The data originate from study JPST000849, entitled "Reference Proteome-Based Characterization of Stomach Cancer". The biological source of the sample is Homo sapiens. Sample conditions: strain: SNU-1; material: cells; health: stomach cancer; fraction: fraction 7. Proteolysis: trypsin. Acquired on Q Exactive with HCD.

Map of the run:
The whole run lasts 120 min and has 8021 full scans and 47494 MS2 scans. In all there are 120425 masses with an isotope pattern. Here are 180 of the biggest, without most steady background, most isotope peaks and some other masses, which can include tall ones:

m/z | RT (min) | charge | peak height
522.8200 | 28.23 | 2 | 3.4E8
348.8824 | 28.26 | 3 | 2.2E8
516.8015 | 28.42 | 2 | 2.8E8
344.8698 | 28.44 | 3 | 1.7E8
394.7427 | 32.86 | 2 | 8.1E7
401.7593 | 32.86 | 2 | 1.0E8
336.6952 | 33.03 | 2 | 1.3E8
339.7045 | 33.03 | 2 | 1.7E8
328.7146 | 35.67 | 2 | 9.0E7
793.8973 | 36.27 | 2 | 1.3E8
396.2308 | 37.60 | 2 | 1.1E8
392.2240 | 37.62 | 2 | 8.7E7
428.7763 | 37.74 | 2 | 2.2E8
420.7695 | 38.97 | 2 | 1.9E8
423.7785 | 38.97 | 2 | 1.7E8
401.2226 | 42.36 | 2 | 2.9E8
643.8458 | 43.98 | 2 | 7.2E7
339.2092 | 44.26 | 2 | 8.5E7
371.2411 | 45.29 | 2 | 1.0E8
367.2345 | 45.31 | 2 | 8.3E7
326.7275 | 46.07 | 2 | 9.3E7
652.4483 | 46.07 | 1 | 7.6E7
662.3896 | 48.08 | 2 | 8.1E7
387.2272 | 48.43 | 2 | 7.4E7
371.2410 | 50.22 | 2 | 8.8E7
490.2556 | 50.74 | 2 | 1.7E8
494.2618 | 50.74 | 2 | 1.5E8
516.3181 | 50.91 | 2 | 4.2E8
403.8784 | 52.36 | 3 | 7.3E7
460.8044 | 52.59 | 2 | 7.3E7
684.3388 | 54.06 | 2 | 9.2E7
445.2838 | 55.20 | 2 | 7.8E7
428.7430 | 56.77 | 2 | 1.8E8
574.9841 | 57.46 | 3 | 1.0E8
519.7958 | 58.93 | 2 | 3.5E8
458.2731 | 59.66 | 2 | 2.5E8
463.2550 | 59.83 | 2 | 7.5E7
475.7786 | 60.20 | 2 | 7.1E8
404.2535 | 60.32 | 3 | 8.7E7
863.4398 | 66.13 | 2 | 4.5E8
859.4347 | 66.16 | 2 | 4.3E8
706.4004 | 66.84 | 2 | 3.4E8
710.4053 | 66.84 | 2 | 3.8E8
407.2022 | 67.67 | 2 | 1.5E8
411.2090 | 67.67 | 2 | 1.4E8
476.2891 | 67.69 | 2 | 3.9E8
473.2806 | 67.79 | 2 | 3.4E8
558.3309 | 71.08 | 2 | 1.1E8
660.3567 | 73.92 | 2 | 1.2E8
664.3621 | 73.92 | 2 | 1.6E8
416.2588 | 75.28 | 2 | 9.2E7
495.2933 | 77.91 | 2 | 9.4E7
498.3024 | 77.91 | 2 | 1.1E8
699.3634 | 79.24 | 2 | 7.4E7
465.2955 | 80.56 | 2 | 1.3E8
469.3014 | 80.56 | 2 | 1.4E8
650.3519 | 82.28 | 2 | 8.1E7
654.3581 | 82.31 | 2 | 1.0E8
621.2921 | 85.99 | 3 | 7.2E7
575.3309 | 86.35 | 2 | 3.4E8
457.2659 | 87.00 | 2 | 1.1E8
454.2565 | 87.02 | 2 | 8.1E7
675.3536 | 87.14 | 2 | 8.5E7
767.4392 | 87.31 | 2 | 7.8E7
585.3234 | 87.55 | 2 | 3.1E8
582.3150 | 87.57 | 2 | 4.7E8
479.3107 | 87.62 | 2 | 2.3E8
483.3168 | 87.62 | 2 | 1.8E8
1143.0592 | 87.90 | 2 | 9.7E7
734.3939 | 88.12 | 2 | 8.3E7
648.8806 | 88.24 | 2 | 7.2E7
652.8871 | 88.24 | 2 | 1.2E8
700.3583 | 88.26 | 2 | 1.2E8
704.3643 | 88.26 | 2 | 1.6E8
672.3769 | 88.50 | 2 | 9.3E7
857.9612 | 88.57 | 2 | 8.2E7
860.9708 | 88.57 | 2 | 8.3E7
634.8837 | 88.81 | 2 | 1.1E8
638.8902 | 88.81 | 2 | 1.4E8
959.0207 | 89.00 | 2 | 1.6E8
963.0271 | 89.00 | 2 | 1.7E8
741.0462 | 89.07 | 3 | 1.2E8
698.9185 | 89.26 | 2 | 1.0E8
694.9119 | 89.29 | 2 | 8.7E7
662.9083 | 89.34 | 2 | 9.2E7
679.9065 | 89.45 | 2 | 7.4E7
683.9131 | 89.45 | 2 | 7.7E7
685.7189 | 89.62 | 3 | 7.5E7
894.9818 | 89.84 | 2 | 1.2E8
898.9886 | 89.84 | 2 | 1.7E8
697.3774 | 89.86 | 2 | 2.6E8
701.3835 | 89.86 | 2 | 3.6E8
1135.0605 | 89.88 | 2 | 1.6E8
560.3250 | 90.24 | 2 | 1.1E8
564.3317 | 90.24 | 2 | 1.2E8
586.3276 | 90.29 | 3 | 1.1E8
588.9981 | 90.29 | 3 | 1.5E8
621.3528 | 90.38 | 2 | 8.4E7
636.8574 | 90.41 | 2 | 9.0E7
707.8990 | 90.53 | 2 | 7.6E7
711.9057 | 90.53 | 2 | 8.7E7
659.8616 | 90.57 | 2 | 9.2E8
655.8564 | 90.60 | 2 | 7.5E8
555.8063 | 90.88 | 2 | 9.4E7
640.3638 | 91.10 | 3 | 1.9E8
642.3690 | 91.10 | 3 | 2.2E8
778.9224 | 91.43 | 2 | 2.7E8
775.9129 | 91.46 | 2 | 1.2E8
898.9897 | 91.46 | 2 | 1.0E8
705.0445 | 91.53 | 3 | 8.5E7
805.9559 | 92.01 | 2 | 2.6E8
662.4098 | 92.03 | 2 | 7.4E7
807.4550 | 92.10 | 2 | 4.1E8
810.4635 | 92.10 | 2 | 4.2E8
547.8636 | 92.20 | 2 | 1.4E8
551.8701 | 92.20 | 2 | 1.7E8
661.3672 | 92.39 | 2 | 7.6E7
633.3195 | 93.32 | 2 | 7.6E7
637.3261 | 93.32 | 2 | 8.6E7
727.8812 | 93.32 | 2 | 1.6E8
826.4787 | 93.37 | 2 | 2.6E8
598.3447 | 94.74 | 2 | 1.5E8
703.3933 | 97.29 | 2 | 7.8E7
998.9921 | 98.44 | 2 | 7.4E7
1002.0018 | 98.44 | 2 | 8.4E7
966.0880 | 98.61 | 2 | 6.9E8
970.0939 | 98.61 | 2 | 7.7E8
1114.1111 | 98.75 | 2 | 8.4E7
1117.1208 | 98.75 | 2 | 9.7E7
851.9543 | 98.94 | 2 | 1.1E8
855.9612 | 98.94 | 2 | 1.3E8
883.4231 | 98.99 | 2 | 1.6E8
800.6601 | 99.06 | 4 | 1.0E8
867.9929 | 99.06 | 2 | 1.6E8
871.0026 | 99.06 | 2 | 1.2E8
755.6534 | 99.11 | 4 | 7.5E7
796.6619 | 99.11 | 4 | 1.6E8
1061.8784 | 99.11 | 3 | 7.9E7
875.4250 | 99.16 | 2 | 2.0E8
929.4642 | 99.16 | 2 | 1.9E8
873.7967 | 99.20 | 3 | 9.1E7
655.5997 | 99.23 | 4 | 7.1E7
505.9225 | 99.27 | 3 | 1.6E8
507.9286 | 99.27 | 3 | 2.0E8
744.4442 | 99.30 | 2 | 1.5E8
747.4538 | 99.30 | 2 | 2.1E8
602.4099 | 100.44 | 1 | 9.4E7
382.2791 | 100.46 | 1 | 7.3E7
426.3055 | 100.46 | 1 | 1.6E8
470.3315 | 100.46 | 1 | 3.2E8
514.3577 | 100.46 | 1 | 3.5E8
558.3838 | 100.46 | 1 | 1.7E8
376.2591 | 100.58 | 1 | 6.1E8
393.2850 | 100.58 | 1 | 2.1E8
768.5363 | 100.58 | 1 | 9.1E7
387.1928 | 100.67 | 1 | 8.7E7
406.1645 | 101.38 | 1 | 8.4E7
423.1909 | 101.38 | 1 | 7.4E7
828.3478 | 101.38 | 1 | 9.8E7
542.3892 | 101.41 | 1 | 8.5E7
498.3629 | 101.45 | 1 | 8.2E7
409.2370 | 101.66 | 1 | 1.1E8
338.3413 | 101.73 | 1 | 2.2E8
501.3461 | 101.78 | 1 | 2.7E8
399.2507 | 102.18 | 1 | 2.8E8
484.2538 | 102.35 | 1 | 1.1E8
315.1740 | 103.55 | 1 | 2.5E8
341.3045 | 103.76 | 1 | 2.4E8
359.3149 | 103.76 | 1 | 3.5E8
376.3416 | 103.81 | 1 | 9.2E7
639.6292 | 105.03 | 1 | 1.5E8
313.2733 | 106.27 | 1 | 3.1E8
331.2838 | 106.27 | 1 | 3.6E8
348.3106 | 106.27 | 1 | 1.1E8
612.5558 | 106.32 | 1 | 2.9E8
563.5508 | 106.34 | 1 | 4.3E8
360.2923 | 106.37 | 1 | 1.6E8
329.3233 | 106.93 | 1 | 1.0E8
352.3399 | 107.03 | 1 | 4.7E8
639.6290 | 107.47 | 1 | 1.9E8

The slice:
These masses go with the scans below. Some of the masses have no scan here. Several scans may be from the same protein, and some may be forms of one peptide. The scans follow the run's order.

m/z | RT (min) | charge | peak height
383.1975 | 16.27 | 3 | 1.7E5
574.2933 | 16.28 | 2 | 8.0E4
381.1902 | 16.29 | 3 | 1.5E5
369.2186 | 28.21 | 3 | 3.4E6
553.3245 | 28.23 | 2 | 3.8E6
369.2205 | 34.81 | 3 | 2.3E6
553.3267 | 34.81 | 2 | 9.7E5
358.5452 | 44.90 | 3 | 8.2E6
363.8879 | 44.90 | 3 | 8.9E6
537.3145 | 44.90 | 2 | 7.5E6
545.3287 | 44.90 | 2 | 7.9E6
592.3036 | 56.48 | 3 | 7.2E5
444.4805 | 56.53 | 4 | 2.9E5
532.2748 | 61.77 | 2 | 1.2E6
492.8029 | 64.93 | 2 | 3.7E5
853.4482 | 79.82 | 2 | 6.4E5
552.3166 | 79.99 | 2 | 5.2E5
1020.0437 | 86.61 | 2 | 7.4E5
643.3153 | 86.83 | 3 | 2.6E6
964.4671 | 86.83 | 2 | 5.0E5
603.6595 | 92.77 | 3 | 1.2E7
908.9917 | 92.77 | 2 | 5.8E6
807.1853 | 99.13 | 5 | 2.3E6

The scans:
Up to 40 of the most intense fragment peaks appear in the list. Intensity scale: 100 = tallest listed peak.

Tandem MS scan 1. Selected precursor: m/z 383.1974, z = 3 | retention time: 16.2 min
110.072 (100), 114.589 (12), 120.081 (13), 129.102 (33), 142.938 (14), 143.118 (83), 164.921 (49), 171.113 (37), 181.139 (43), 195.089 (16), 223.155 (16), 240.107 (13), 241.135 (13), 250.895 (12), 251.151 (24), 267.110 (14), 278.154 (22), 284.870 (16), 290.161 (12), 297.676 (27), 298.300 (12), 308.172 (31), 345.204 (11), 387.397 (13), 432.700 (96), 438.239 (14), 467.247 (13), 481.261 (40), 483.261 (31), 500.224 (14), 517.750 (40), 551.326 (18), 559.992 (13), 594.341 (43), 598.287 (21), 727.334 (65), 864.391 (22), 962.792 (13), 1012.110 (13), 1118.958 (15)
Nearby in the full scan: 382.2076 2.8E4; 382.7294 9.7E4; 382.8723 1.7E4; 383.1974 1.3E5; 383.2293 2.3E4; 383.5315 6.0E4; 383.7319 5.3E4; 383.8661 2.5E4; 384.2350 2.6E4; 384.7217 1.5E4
Annotation:
y1 +R[+6.0201]	181.139
y4 +STN	483.261
y5 +D	598.287
y6 +E	727.334
y7 +H	864.391
y7²⁺	432.700
y9²⁺ +GI	517.750
b2 +LG	171.113
y2-NH3	278.154
a2	143.118
IH-CO internal	223.155
IH internal	251.151
HE internal	267.110
GIH internal	308.172
Imm-H	110.072
First choice: LGIHEDSTNR[+6.0201], 0.99
Protein: Heat shock protein HSP 90-beta (HSP90AB1, P08238)

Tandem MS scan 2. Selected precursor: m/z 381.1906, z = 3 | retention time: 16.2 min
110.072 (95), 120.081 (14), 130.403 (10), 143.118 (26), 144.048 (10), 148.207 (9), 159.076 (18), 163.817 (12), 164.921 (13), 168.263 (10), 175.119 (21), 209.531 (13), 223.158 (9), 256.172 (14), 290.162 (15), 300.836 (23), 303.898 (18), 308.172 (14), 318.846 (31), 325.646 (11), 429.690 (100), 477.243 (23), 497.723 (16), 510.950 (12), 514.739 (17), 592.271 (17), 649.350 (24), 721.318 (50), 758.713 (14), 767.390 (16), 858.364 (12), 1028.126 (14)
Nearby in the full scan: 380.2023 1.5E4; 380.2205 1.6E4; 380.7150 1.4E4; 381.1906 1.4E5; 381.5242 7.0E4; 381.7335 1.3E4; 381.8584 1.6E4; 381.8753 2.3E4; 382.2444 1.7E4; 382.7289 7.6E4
Compared with scan 1, this peptide measures about 6.02 Da lighter. Moved by the same mass: that scan's y1 to 175.119, y4 to 477.243, y5 to 592.271, y6 to 721.318, y7 to 858.364.
Annotation:
y1 +R	175.119
y4 +STN	477.243
y5 +D	592.271
y6 +E	721.318
y7 +H	858.364
y7²⁺	429.690
y9²⁺ +GI	514.739
a2	143.118
GIH internal	308.172
Imm-H	110.072
First choice: LGIHEDSTNR, 0.99
Protein: Heat shock protein HSP 90-beta (HSP90AB1, P08238)

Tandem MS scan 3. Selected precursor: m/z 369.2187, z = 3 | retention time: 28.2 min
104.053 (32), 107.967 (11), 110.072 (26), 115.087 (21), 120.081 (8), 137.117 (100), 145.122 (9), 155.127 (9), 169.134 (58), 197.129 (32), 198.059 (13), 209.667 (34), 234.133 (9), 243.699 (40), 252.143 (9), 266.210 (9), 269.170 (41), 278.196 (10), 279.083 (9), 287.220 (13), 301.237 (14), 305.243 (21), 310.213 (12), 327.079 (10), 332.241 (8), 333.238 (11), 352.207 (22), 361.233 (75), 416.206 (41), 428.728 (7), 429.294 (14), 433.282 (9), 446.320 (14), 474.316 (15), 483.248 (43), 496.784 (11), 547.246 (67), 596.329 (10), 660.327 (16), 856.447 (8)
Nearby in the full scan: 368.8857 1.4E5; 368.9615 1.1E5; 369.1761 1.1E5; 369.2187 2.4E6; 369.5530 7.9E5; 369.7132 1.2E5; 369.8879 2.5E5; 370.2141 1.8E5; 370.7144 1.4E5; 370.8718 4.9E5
Annotation:
y1 +K[+8.0142]	155.127
y2 +N	269.170
y3 +M[+15.9949]	416.206
y4 +M	547.246
y5 +L	660.327
y7 +PV	856.447
y7²⁺	428.728
y8²⁺ +K[+8.0142]	496.784
b4	446.320
y1-H2O	137.117
y2-NH3	252.143
y3-CH4SO	352.207
y4-CH4SO	483.248
y5-CH4SO	596.329
b4-NH3	429.294
PVL internal	310.213
K[+8.0142]PV internal	333.238
Imm-M	104.053
First choice: IK[+8.0142]PVLMM[+15.9949]NK[+8.0142], 0.95
Protein: Elongation factor 2 (EEF2, P13639)

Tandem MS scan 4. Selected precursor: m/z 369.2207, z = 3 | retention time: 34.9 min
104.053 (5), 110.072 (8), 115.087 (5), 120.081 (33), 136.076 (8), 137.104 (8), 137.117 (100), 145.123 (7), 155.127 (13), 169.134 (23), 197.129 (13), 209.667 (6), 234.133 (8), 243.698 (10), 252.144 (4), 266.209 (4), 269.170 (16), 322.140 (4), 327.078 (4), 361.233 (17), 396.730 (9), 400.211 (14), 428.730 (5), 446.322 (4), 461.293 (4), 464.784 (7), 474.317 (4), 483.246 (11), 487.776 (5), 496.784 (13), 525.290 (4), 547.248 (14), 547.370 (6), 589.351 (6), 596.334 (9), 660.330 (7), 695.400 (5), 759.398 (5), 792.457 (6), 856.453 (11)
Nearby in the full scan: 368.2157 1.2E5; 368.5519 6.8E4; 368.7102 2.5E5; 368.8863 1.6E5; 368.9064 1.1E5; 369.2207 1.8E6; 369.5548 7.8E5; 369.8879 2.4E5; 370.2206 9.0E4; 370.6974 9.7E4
Same precursor as scan 3, but 7 min later. A modification may sit on another residue here, which would move the fragments between the two sites. Shared peaks include that scan's b4, y1, y2, y4, y5, y7, y7²⁺ and y8²⁺.
Annotation:
y1 +K[+8.0142]	155.127
y2 +N	269.170
y3 +M	400.211
y4 +M[+15.9949]	547.248
y5 +L	660.330
y6 +V	759.398
y7 +P	856.453
y7²⁺	428.730
y8²⁺ +K[+8.0142]	496.784
b4	446.322
y1-H2O	137.117
y2-NH3	252.144
y4-CH4SO	483.246
y5-CH4SO	596.334
y6-CH4SO	695.400
y7-CH4SO	792.457
y7-CH4SO²⁺	396.730
y8-CH4SO²⁺	464.784
Imm-M	104.053
First choice: IK[+8.0142]PVLM[+15.9949]MNK[+8.0142], 0.95
Protein: Elongation factor 2 (EEF2, P13639)

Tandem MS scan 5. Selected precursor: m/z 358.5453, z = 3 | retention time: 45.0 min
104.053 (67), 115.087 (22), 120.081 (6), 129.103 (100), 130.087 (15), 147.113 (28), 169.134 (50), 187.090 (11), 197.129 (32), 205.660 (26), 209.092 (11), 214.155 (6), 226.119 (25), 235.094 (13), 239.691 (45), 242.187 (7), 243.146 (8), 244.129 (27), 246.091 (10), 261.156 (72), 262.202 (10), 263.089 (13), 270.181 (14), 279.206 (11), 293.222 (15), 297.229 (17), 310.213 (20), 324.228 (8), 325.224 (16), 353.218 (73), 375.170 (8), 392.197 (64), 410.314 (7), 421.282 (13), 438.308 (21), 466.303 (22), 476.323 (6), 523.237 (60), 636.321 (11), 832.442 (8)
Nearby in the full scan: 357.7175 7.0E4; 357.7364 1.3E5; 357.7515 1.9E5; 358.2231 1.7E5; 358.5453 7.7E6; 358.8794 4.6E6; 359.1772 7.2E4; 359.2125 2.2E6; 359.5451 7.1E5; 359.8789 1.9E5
Annotation:
y1 +K	147.113
y2 +N	261.156
y3 +M	392.197
y4 +M	523.237
y5 +L	636.321
y7 +PV	832.442
b2 +IK	242.187
b4 +PV	438.308
y1-H2O	129.103
y1-NH3	130.087
y2-H2O	243.146
y2-NH3	244.129
y3-NH3	375.170
b4-NH3	421.282
a4	410.314
PV-CO internal	169.134
PV internal	197.129
MM-CO internal	235.094
MN internal	246.091
MM internal	263.089
PVL internal	310.213
KPV internal	325.224
Imm-M	104.053
First choice: IKPVLMMNK, 0.99
Protein: Elongation factor 2 (EEF2, P13639)

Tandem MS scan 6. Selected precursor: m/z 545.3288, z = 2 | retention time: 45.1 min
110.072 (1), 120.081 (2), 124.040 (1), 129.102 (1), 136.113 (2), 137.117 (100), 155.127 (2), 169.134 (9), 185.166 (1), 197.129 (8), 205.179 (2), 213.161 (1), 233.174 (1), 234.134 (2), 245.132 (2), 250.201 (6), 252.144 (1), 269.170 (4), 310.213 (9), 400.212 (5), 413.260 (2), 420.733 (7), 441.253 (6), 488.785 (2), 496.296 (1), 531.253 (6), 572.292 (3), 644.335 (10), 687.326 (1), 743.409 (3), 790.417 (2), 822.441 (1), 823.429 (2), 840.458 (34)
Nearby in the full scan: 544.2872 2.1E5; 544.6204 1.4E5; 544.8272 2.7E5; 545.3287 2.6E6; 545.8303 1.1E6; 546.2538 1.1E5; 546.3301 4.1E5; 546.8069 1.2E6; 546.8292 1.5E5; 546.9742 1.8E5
Relative to scan 3, this peptide measures about 15.99 Da lighter. Shared peaks include scan 3's y1 and y2. Moved by the same mass, divided by the ion's charge: scan 3's y3 to 400.212, y4 to 531.253, y5 to 644.335, y7 to 840.458, y7²⁺ to 420.733.
Annotation:
y1 +K[+8.0142]	155.127
y2 +N	269.170
y3 +M	400.212
y4 +M	531.253
y5 +L	644.335
y6 +V	743.409
y7 +P	840.458
y7²⁺	420.733
y8²⁺ +K[+8.0142]	488.785
b2 +IK[+8.0142]	250.201
y1-H2O	137.117
y2-NH3	252.144
y7-NH3	823.429
b2-NH3	233.174
PVL internal	310.213
PVLM internal	441.253
PVLMM internal	572.292
First choice: IK[+8.0142]PVLMMNK[+8.0142], 0.99
Protein: Elongation factor 2 (EEF2, P13639)

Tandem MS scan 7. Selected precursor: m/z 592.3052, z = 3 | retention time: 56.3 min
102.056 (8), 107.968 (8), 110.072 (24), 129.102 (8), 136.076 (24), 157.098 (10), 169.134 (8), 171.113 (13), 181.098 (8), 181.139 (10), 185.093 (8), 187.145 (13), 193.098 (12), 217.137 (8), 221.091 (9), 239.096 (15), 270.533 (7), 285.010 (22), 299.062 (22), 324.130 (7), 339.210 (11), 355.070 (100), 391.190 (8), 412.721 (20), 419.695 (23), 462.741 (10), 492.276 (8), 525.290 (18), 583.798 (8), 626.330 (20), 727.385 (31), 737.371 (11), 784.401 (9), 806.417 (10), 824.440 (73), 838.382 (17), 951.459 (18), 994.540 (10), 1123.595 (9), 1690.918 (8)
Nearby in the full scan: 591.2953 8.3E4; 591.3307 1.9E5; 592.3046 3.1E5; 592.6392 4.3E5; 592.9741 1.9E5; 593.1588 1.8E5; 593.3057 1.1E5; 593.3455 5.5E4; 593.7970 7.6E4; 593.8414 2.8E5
Annotation:
y1 +R[+6.0201]	181.139
y3 +GT	339.210
y4 +W	525.290
y5 +T	626.330
y6 +T	727.385
y7 +P	824.440
y7²⁺	412.721
y9 +GL	994.540
y10 +E	1123.595
b6²⁺	391.190
b7 +G	838.382
b7²⁺	419.695
b8 +L	951.459
y7-H2O	806.417
a2	187.145
GL internal	171.113
HEG internal	324.130
Imm-E	102.056
Imm-H	110.072
Imm-Y	136.076
First choice: LTHYHEGLPTTWGTR[+6.0201], 0.99
Protein: Multifunctional procollagen lysine hydroxylase and glycosyltransferase LH3 (PLOD3, O60568)

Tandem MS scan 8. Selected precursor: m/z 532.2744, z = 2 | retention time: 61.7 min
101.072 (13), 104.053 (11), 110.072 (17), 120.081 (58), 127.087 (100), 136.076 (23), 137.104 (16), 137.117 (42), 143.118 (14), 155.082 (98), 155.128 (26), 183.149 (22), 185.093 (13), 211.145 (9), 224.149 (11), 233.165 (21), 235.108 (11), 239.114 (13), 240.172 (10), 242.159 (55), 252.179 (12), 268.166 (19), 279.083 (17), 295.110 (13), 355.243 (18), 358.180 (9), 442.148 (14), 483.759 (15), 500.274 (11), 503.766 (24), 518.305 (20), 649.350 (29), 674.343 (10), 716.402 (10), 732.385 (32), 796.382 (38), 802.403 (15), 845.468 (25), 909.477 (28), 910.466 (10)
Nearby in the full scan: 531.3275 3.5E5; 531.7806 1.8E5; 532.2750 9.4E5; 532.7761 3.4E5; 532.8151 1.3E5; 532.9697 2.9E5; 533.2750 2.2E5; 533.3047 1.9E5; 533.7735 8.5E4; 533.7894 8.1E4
Annotation:
y1 +K[+8.0142]	155.128
y2 +S	242.159
y3 +I	355.243
y4 +Y	518.305
y5 +M	649.350
y6 +M[+15.9949]	796.382
y7 +L	909.477
y8²⁺ +P	503.766
b2 +GP	155.082
b3 +L	268.166
y1-H2O	137.117
y2-H2O	224.149
y6-CH4SO	732.385
y7-CH4SO	845.468
a2	127.087
a3	240.172
p-CH4SO²⁺	500.274
PL-CO internal	183.149
PL internal	211.145
M[+15.9949]M internal	279.083
MY internal	295.110
PLM[+15.9949] internal	358.180
M[+15.9949]MY internal	442.148
Imm-M	104.053
Imm-Y	136.076
First choice: GPLM[+15.9949]MYISK[+8.0142], 0.95
Protein: Elongation factor 2 (EEF2, P13639)

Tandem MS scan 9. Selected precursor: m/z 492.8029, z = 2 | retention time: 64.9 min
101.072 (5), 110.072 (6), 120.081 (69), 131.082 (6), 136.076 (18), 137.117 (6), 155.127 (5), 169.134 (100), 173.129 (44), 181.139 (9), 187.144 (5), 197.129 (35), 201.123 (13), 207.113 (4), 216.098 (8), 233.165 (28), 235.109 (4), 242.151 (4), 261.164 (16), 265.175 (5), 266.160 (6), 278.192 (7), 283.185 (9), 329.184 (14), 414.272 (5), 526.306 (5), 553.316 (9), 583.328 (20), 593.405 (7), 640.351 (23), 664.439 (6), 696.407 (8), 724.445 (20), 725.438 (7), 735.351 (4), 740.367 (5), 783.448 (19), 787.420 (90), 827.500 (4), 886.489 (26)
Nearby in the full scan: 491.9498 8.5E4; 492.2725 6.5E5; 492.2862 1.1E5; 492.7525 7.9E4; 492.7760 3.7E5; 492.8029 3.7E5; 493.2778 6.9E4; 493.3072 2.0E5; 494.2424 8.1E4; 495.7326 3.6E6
Annotation:
y1 +K[+8.0142]	155.127
y2 +Q	283.185
y6	724.445
b2 +FL	261.164
y1-H2O	137.117
y2-H2O	265.175
y2-NH3	266.160
a2	233.165
LSQ internal	329.184
Imm-Q	101.072
Imm-F	120.081
First choice: FLSQLIQK[+8.0142], 0.50
Protein: RNA helicase aquarius (AQR, O60306), if the peptide is right

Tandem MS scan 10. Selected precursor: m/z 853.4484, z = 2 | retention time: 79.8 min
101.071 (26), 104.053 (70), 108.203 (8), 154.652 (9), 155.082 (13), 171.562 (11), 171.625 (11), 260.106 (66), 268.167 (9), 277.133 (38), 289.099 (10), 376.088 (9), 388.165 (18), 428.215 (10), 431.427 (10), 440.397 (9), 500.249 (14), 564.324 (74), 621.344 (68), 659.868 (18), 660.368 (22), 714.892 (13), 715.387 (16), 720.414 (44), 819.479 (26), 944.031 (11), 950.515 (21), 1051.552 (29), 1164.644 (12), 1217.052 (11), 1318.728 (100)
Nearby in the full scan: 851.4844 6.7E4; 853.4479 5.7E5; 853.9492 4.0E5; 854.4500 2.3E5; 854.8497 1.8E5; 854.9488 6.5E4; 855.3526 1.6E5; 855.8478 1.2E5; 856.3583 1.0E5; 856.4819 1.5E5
Annotation:
y6	564.324
y7 +G	621.344
y8 +V	720.414
y9 +V	819.479
y10 +M	950.515
y12 +LT	1164.644
y14 +PG	1318.728
y14²⁺	659.868
b3 +AGM	260.106
b4 +Q	388.165
y15-H2O²⁺	714.892
y15-NH3²⁺	715.387
a2	101.071
PG internal	155.082
PGL internal	268.167
Imm-M	104.053
y14²⁺ M+1	660.368
First choice: AGMQPGLTMVVGPPGTGK[+8.0142], 0.99
Protein: RNA helicase aquarius (AQR, O60306)

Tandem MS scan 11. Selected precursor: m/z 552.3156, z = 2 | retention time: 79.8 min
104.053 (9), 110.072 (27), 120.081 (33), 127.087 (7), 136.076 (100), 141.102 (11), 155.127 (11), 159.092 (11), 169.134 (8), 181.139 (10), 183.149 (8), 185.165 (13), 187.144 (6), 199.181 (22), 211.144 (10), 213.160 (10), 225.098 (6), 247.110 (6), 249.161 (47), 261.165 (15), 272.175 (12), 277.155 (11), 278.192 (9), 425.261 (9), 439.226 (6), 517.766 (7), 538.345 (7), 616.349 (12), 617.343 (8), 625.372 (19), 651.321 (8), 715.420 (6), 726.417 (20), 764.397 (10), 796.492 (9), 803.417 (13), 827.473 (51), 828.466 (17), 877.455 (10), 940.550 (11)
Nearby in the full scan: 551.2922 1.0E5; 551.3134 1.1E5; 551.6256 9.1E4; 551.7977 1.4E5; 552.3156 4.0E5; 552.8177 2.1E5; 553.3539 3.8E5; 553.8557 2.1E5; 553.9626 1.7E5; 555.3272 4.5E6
Annotation:
y1 +R[+6.0201]	181.139
y2 +P	278.192
y3 +F	425.261
y4 +L	538.345
y5 +S	625.372
y6 +T	726.417
y7 +T	827.473
y8 +L	940.550
b2 +YL	277.155
y2-NH3	261.165
a2	249.161
Imm-F	120.081
Imm-Y	136.076
First choice: YLTTSLFPR[+6.0201], 0.99
Protein: Vacuolar fusion protein CCZ1 homolog (CCZ1, P86791)

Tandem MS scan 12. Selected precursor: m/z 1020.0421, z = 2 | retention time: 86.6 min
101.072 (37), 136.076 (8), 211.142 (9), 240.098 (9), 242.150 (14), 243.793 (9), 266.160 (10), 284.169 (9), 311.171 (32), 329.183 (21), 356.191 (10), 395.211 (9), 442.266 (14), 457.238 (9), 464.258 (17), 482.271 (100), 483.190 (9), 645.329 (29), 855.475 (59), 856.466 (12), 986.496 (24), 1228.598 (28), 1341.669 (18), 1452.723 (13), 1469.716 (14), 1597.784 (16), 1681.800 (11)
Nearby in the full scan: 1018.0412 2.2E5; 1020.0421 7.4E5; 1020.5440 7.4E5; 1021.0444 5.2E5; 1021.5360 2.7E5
Annotation:
y2 +EK[+8.0142]	284.169
y4 +PT	482.271
y5 +Y	645.329
y7 +PL	855.475
y8 +M	986.496
y10 +NQ	1228.598
y13 +QQL	1597.784
b3 +ISQ	329.183
b4 +I	442.266
y2-H2O	266.160
y4-H2O	464.258
y12-NH3	1452.723
b3-H2O	311.171
PL internal	211.142
QI internal	242.150
QLN internal	356.191
SQIQ internal	457.238
Imm-Q	101.072
Imm-Y	136.076
First choice: ISQIQQLNQMPLYPTEK[+8.0142], 0.99
Protein: RNA helicase aquarius (AQR, O60306)

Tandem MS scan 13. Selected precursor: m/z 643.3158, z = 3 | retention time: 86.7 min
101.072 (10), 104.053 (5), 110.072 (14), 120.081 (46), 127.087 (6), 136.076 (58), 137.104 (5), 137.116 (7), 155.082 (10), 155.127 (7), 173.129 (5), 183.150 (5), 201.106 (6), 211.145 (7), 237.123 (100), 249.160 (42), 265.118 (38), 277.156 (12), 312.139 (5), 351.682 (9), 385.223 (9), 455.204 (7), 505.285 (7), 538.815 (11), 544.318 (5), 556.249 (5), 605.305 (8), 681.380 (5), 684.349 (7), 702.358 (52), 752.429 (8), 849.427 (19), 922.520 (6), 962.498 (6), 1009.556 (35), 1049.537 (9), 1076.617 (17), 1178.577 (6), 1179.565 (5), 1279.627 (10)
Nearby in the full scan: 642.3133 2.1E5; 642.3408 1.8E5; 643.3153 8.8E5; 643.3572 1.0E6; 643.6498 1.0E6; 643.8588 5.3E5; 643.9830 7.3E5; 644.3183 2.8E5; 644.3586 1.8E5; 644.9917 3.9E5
Annotation:
y3 +HTK	385.223
y5 +GY	605.305
y6 +P	702.358
y6²⁺	351.682
y7 +F	849.427
y8 +L	962.498
y9 +S	1049.537
y10 +E	1178.577
y11 +T	1279.627
b2 +TY	265.118
y6-H2O	684.349
a2	237.123
GP-CO internal	127.087
GP internal	155.082
PGYH internal	455.204
PGYHT internal	556.249
Imm-M	104.053
Imm-H	110.072
Imm-F	120.081
Imm-Y	136.076
First choice: TYVGPMTESLFPGYHTK, 0.99
Protein: Multifunctional procollagen lysine hydroxylase and glycosyltransferase LH3 (PLOD3, O60568)

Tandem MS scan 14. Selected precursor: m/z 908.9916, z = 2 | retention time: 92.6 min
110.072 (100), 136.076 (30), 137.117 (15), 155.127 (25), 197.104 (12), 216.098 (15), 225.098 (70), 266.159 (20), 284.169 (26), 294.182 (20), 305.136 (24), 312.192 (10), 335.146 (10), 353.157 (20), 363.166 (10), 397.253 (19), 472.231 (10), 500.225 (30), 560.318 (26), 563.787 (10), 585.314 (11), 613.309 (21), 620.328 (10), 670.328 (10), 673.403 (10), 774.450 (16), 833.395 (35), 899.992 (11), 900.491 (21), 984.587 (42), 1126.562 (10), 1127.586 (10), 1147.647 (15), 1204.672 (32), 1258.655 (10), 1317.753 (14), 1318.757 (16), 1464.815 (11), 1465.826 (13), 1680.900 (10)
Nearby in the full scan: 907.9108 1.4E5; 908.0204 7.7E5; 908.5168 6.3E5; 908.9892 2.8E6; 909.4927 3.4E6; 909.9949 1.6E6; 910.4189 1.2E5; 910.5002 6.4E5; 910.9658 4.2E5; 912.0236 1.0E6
Annotation:
y1 +K[+8.0142]	155.127
y2 +E	284.169
y3 +L	397.253
y4 +Y	560.318
y5 +L	673.403
y6 +T	774.450
y8 +PI	984.587
y9 +Y	1147.647
y10 +G	1204.672
y11 +I	1317.753
y12 +F	1464.815
b2 +HS	225.098
b3 +Q	353.157
b4 +F	500.225
b5 +I	613.309
b6 +G	670.328
b7 +Y	833.395
y1-H2O	137.117
y2-H2O	266.159
b3-H2O	335.146
b10-H2O	1126.562
b10-H2O²⁺	563.787
b11-H2O²⁺	620.328
a2	197.104
a4	472.231
a5	585.314
p-H2O²⁺	899.992
SQ internal	216.098
PIT-H2O internal	294.182
PIT internal	312.192
SQF internal	363.166
Imm-H	110.072
Imm-Y	136.076
p-H2O²⁺ M+1	900.491
y11 M+1	1318.757
y12 M+1	1465.826
First choice: HSQFIGYPITLYLEK[+8.0142], 0.60; or HSQFLGYPITLYLEK[+8.0142], 0.35
Protein: Heat shock protein HSP 90-beta (HSP90AB1, P08238) (or a close relative)

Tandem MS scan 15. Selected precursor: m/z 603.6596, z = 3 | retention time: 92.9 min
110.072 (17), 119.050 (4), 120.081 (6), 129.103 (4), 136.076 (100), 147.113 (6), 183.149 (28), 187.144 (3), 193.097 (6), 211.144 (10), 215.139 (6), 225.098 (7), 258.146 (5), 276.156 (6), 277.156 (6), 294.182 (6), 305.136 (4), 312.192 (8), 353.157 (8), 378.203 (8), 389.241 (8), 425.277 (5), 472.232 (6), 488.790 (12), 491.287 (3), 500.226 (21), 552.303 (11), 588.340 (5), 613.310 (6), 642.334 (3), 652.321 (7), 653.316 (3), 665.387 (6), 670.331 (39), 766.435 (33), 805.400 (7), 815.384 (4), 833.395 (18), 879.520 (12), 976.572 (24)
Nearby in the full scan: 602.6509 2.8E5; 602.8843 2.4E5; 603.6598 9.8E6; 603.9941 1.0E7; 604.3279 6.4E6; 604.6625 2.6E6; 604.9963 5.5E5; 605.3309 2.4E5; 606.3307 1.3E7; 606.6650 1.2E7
Annotation:
y1 +K	147.113
y2 +E	276.156
y3 +L	389.241
y4 +Y	552.303
y5 +L	665.387
y6 +T	766.435
y7 +I	879.520
y8 +P	976.572
y8²⁺	488.790
b2 +HS	225.098
b3 +Q	353.157
b4 +F	500.226
b5 +I	613.310
b6 +G	670.331
b7 +Y	833.395
y1-H2O	129.103
y2-H2O	258.146
b6-H2O	652.321
b7-H2O	815.384
a4	472.232
a6	642.334
a7	805.400
PI-CO internal	183.149
IT-CO internal	187.144
PI internal	211.144
IT internal	215.139
LY internal	277.156
PIT-H2O internal	294.182
PIT internal	312.192
TLY internal	378.203
PITL internal	425.277
ITLY internal	491.287
PITLY internal	588.340
Imm-H	110.072
Imm-F	120.081
Imm-Y	136.076
First choice: HSQFIGYPITLYLEK, 0.55; or HSQFLGYPITLYLEK, 0.45
Protein: Heat shock protein HSP 90-beta (HSP90AB1, P08238) (or a close relative)

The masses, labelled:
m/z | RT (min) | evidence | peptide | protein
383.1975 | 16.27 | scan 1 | LGIHEDSTNR[+6.0201] | HSP90AB1
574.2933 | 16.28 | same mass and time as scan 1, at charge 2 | LGIHEDSTNR[+6.0201] | HSP90AB1
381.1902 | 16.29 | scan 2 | LGIHEDSTNR | HSP90AB1
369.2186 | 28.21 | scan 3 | IK[+8.0142]PVLMM[+15.9949]NK[+8.0142] | EEF2
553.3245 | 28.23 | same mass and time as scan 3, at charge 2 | IK[+8.0142]PVLMM[+15.9949]NK[+8.0142] | EEF2
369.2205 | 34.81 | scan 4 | IK[+8.0142]PVLM[+15.9949]MNK[+8.0142] | EEF2
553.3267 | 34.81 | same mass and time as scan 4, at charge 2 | IK[+8.0142]PVLM[+15.9949]MNK[+8.0142] | EEF2
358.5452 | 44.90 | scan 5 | IKPVLMMNK | EEF2
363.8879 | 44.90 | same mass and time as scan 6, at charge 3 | IK[+8.0142]PVLMMNK[+8.0142] | EEF2
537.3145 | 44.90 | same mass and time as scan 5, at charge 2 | IKPVLMMNK | EEF2
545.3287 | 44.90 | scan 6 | IK[+8.0142]PVLMMNK[+8.0142] | EEF2
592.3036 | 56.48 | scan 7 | LTHYHEGLPTTWGTR[+6.0201] | PLOD3
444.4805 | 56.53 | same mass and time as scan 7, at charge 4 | LTHYHEGLPTTWGTR[+6.0201] | PLOD3
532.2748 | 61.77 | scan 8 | GPLM[+15.9949]MYISK[+8.0142] | EEF2
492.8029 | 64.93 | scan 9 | FLSQLIQK[+8.0142] (uncertain) | AQR, if the peptide is right
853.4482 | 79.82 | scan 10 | AGMQPGLTMVVGPPGTGK[+8.0142] | AQR
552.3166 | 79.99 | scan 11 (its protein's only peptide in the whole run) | YLTTSLFPR[+6.0201] | CCZ1 (rests on one peptide)
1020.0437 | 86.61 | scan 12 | ISQIQQLNQMPLYPTEK[+8.0142] | AQR
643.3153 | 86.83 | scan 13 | TYVGPMTESLFPGYHTK | PLOD3
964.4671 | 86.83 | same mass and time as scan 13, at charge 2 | TYVGPMTESLFPGYHTK | PLOD3
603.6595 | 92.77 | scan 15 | HSQFIGYPITLYLEK (I or L uncertain) | HSP90AB1 (or a close relative)
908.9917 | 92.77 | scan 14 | HSQFIGYPITLYLEK[+8.0142] (I or L uncertain) | HSP90AB1 (or a close relative)
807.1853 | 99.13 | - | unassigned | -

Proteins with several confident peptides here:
- Scans 1, 2, 14 and 15: 2 peptides of Heat shock protein HSP 90-beta (HSP90AB1, P08238). These scans cover residues 205-219 and 439-448 of its 724 residues. 1 of the peptides could also come from a close relative.
- Scans 3, 4, 5, 6 and 8: 2 peptides of Elongation factor 2 (EEF2, P13639). These scans cover residues 151-159 and 392-400 of its 858 residues.
- Scans 7 and 13: 2 peptides of Multifunctional procollagen lysine hydroxylase and glycosyltransferase LH3 (PLOD3, O60568). These scans cover residues 629-645 and 715-729 of its 738 residues.
- Scans 10 and 12: 2 peptides of RNA helicase aquarius (AQR, O60306). These scans cover residues 415-431 and 812-829 of its 1485 residues. Scan 9 may belong here too.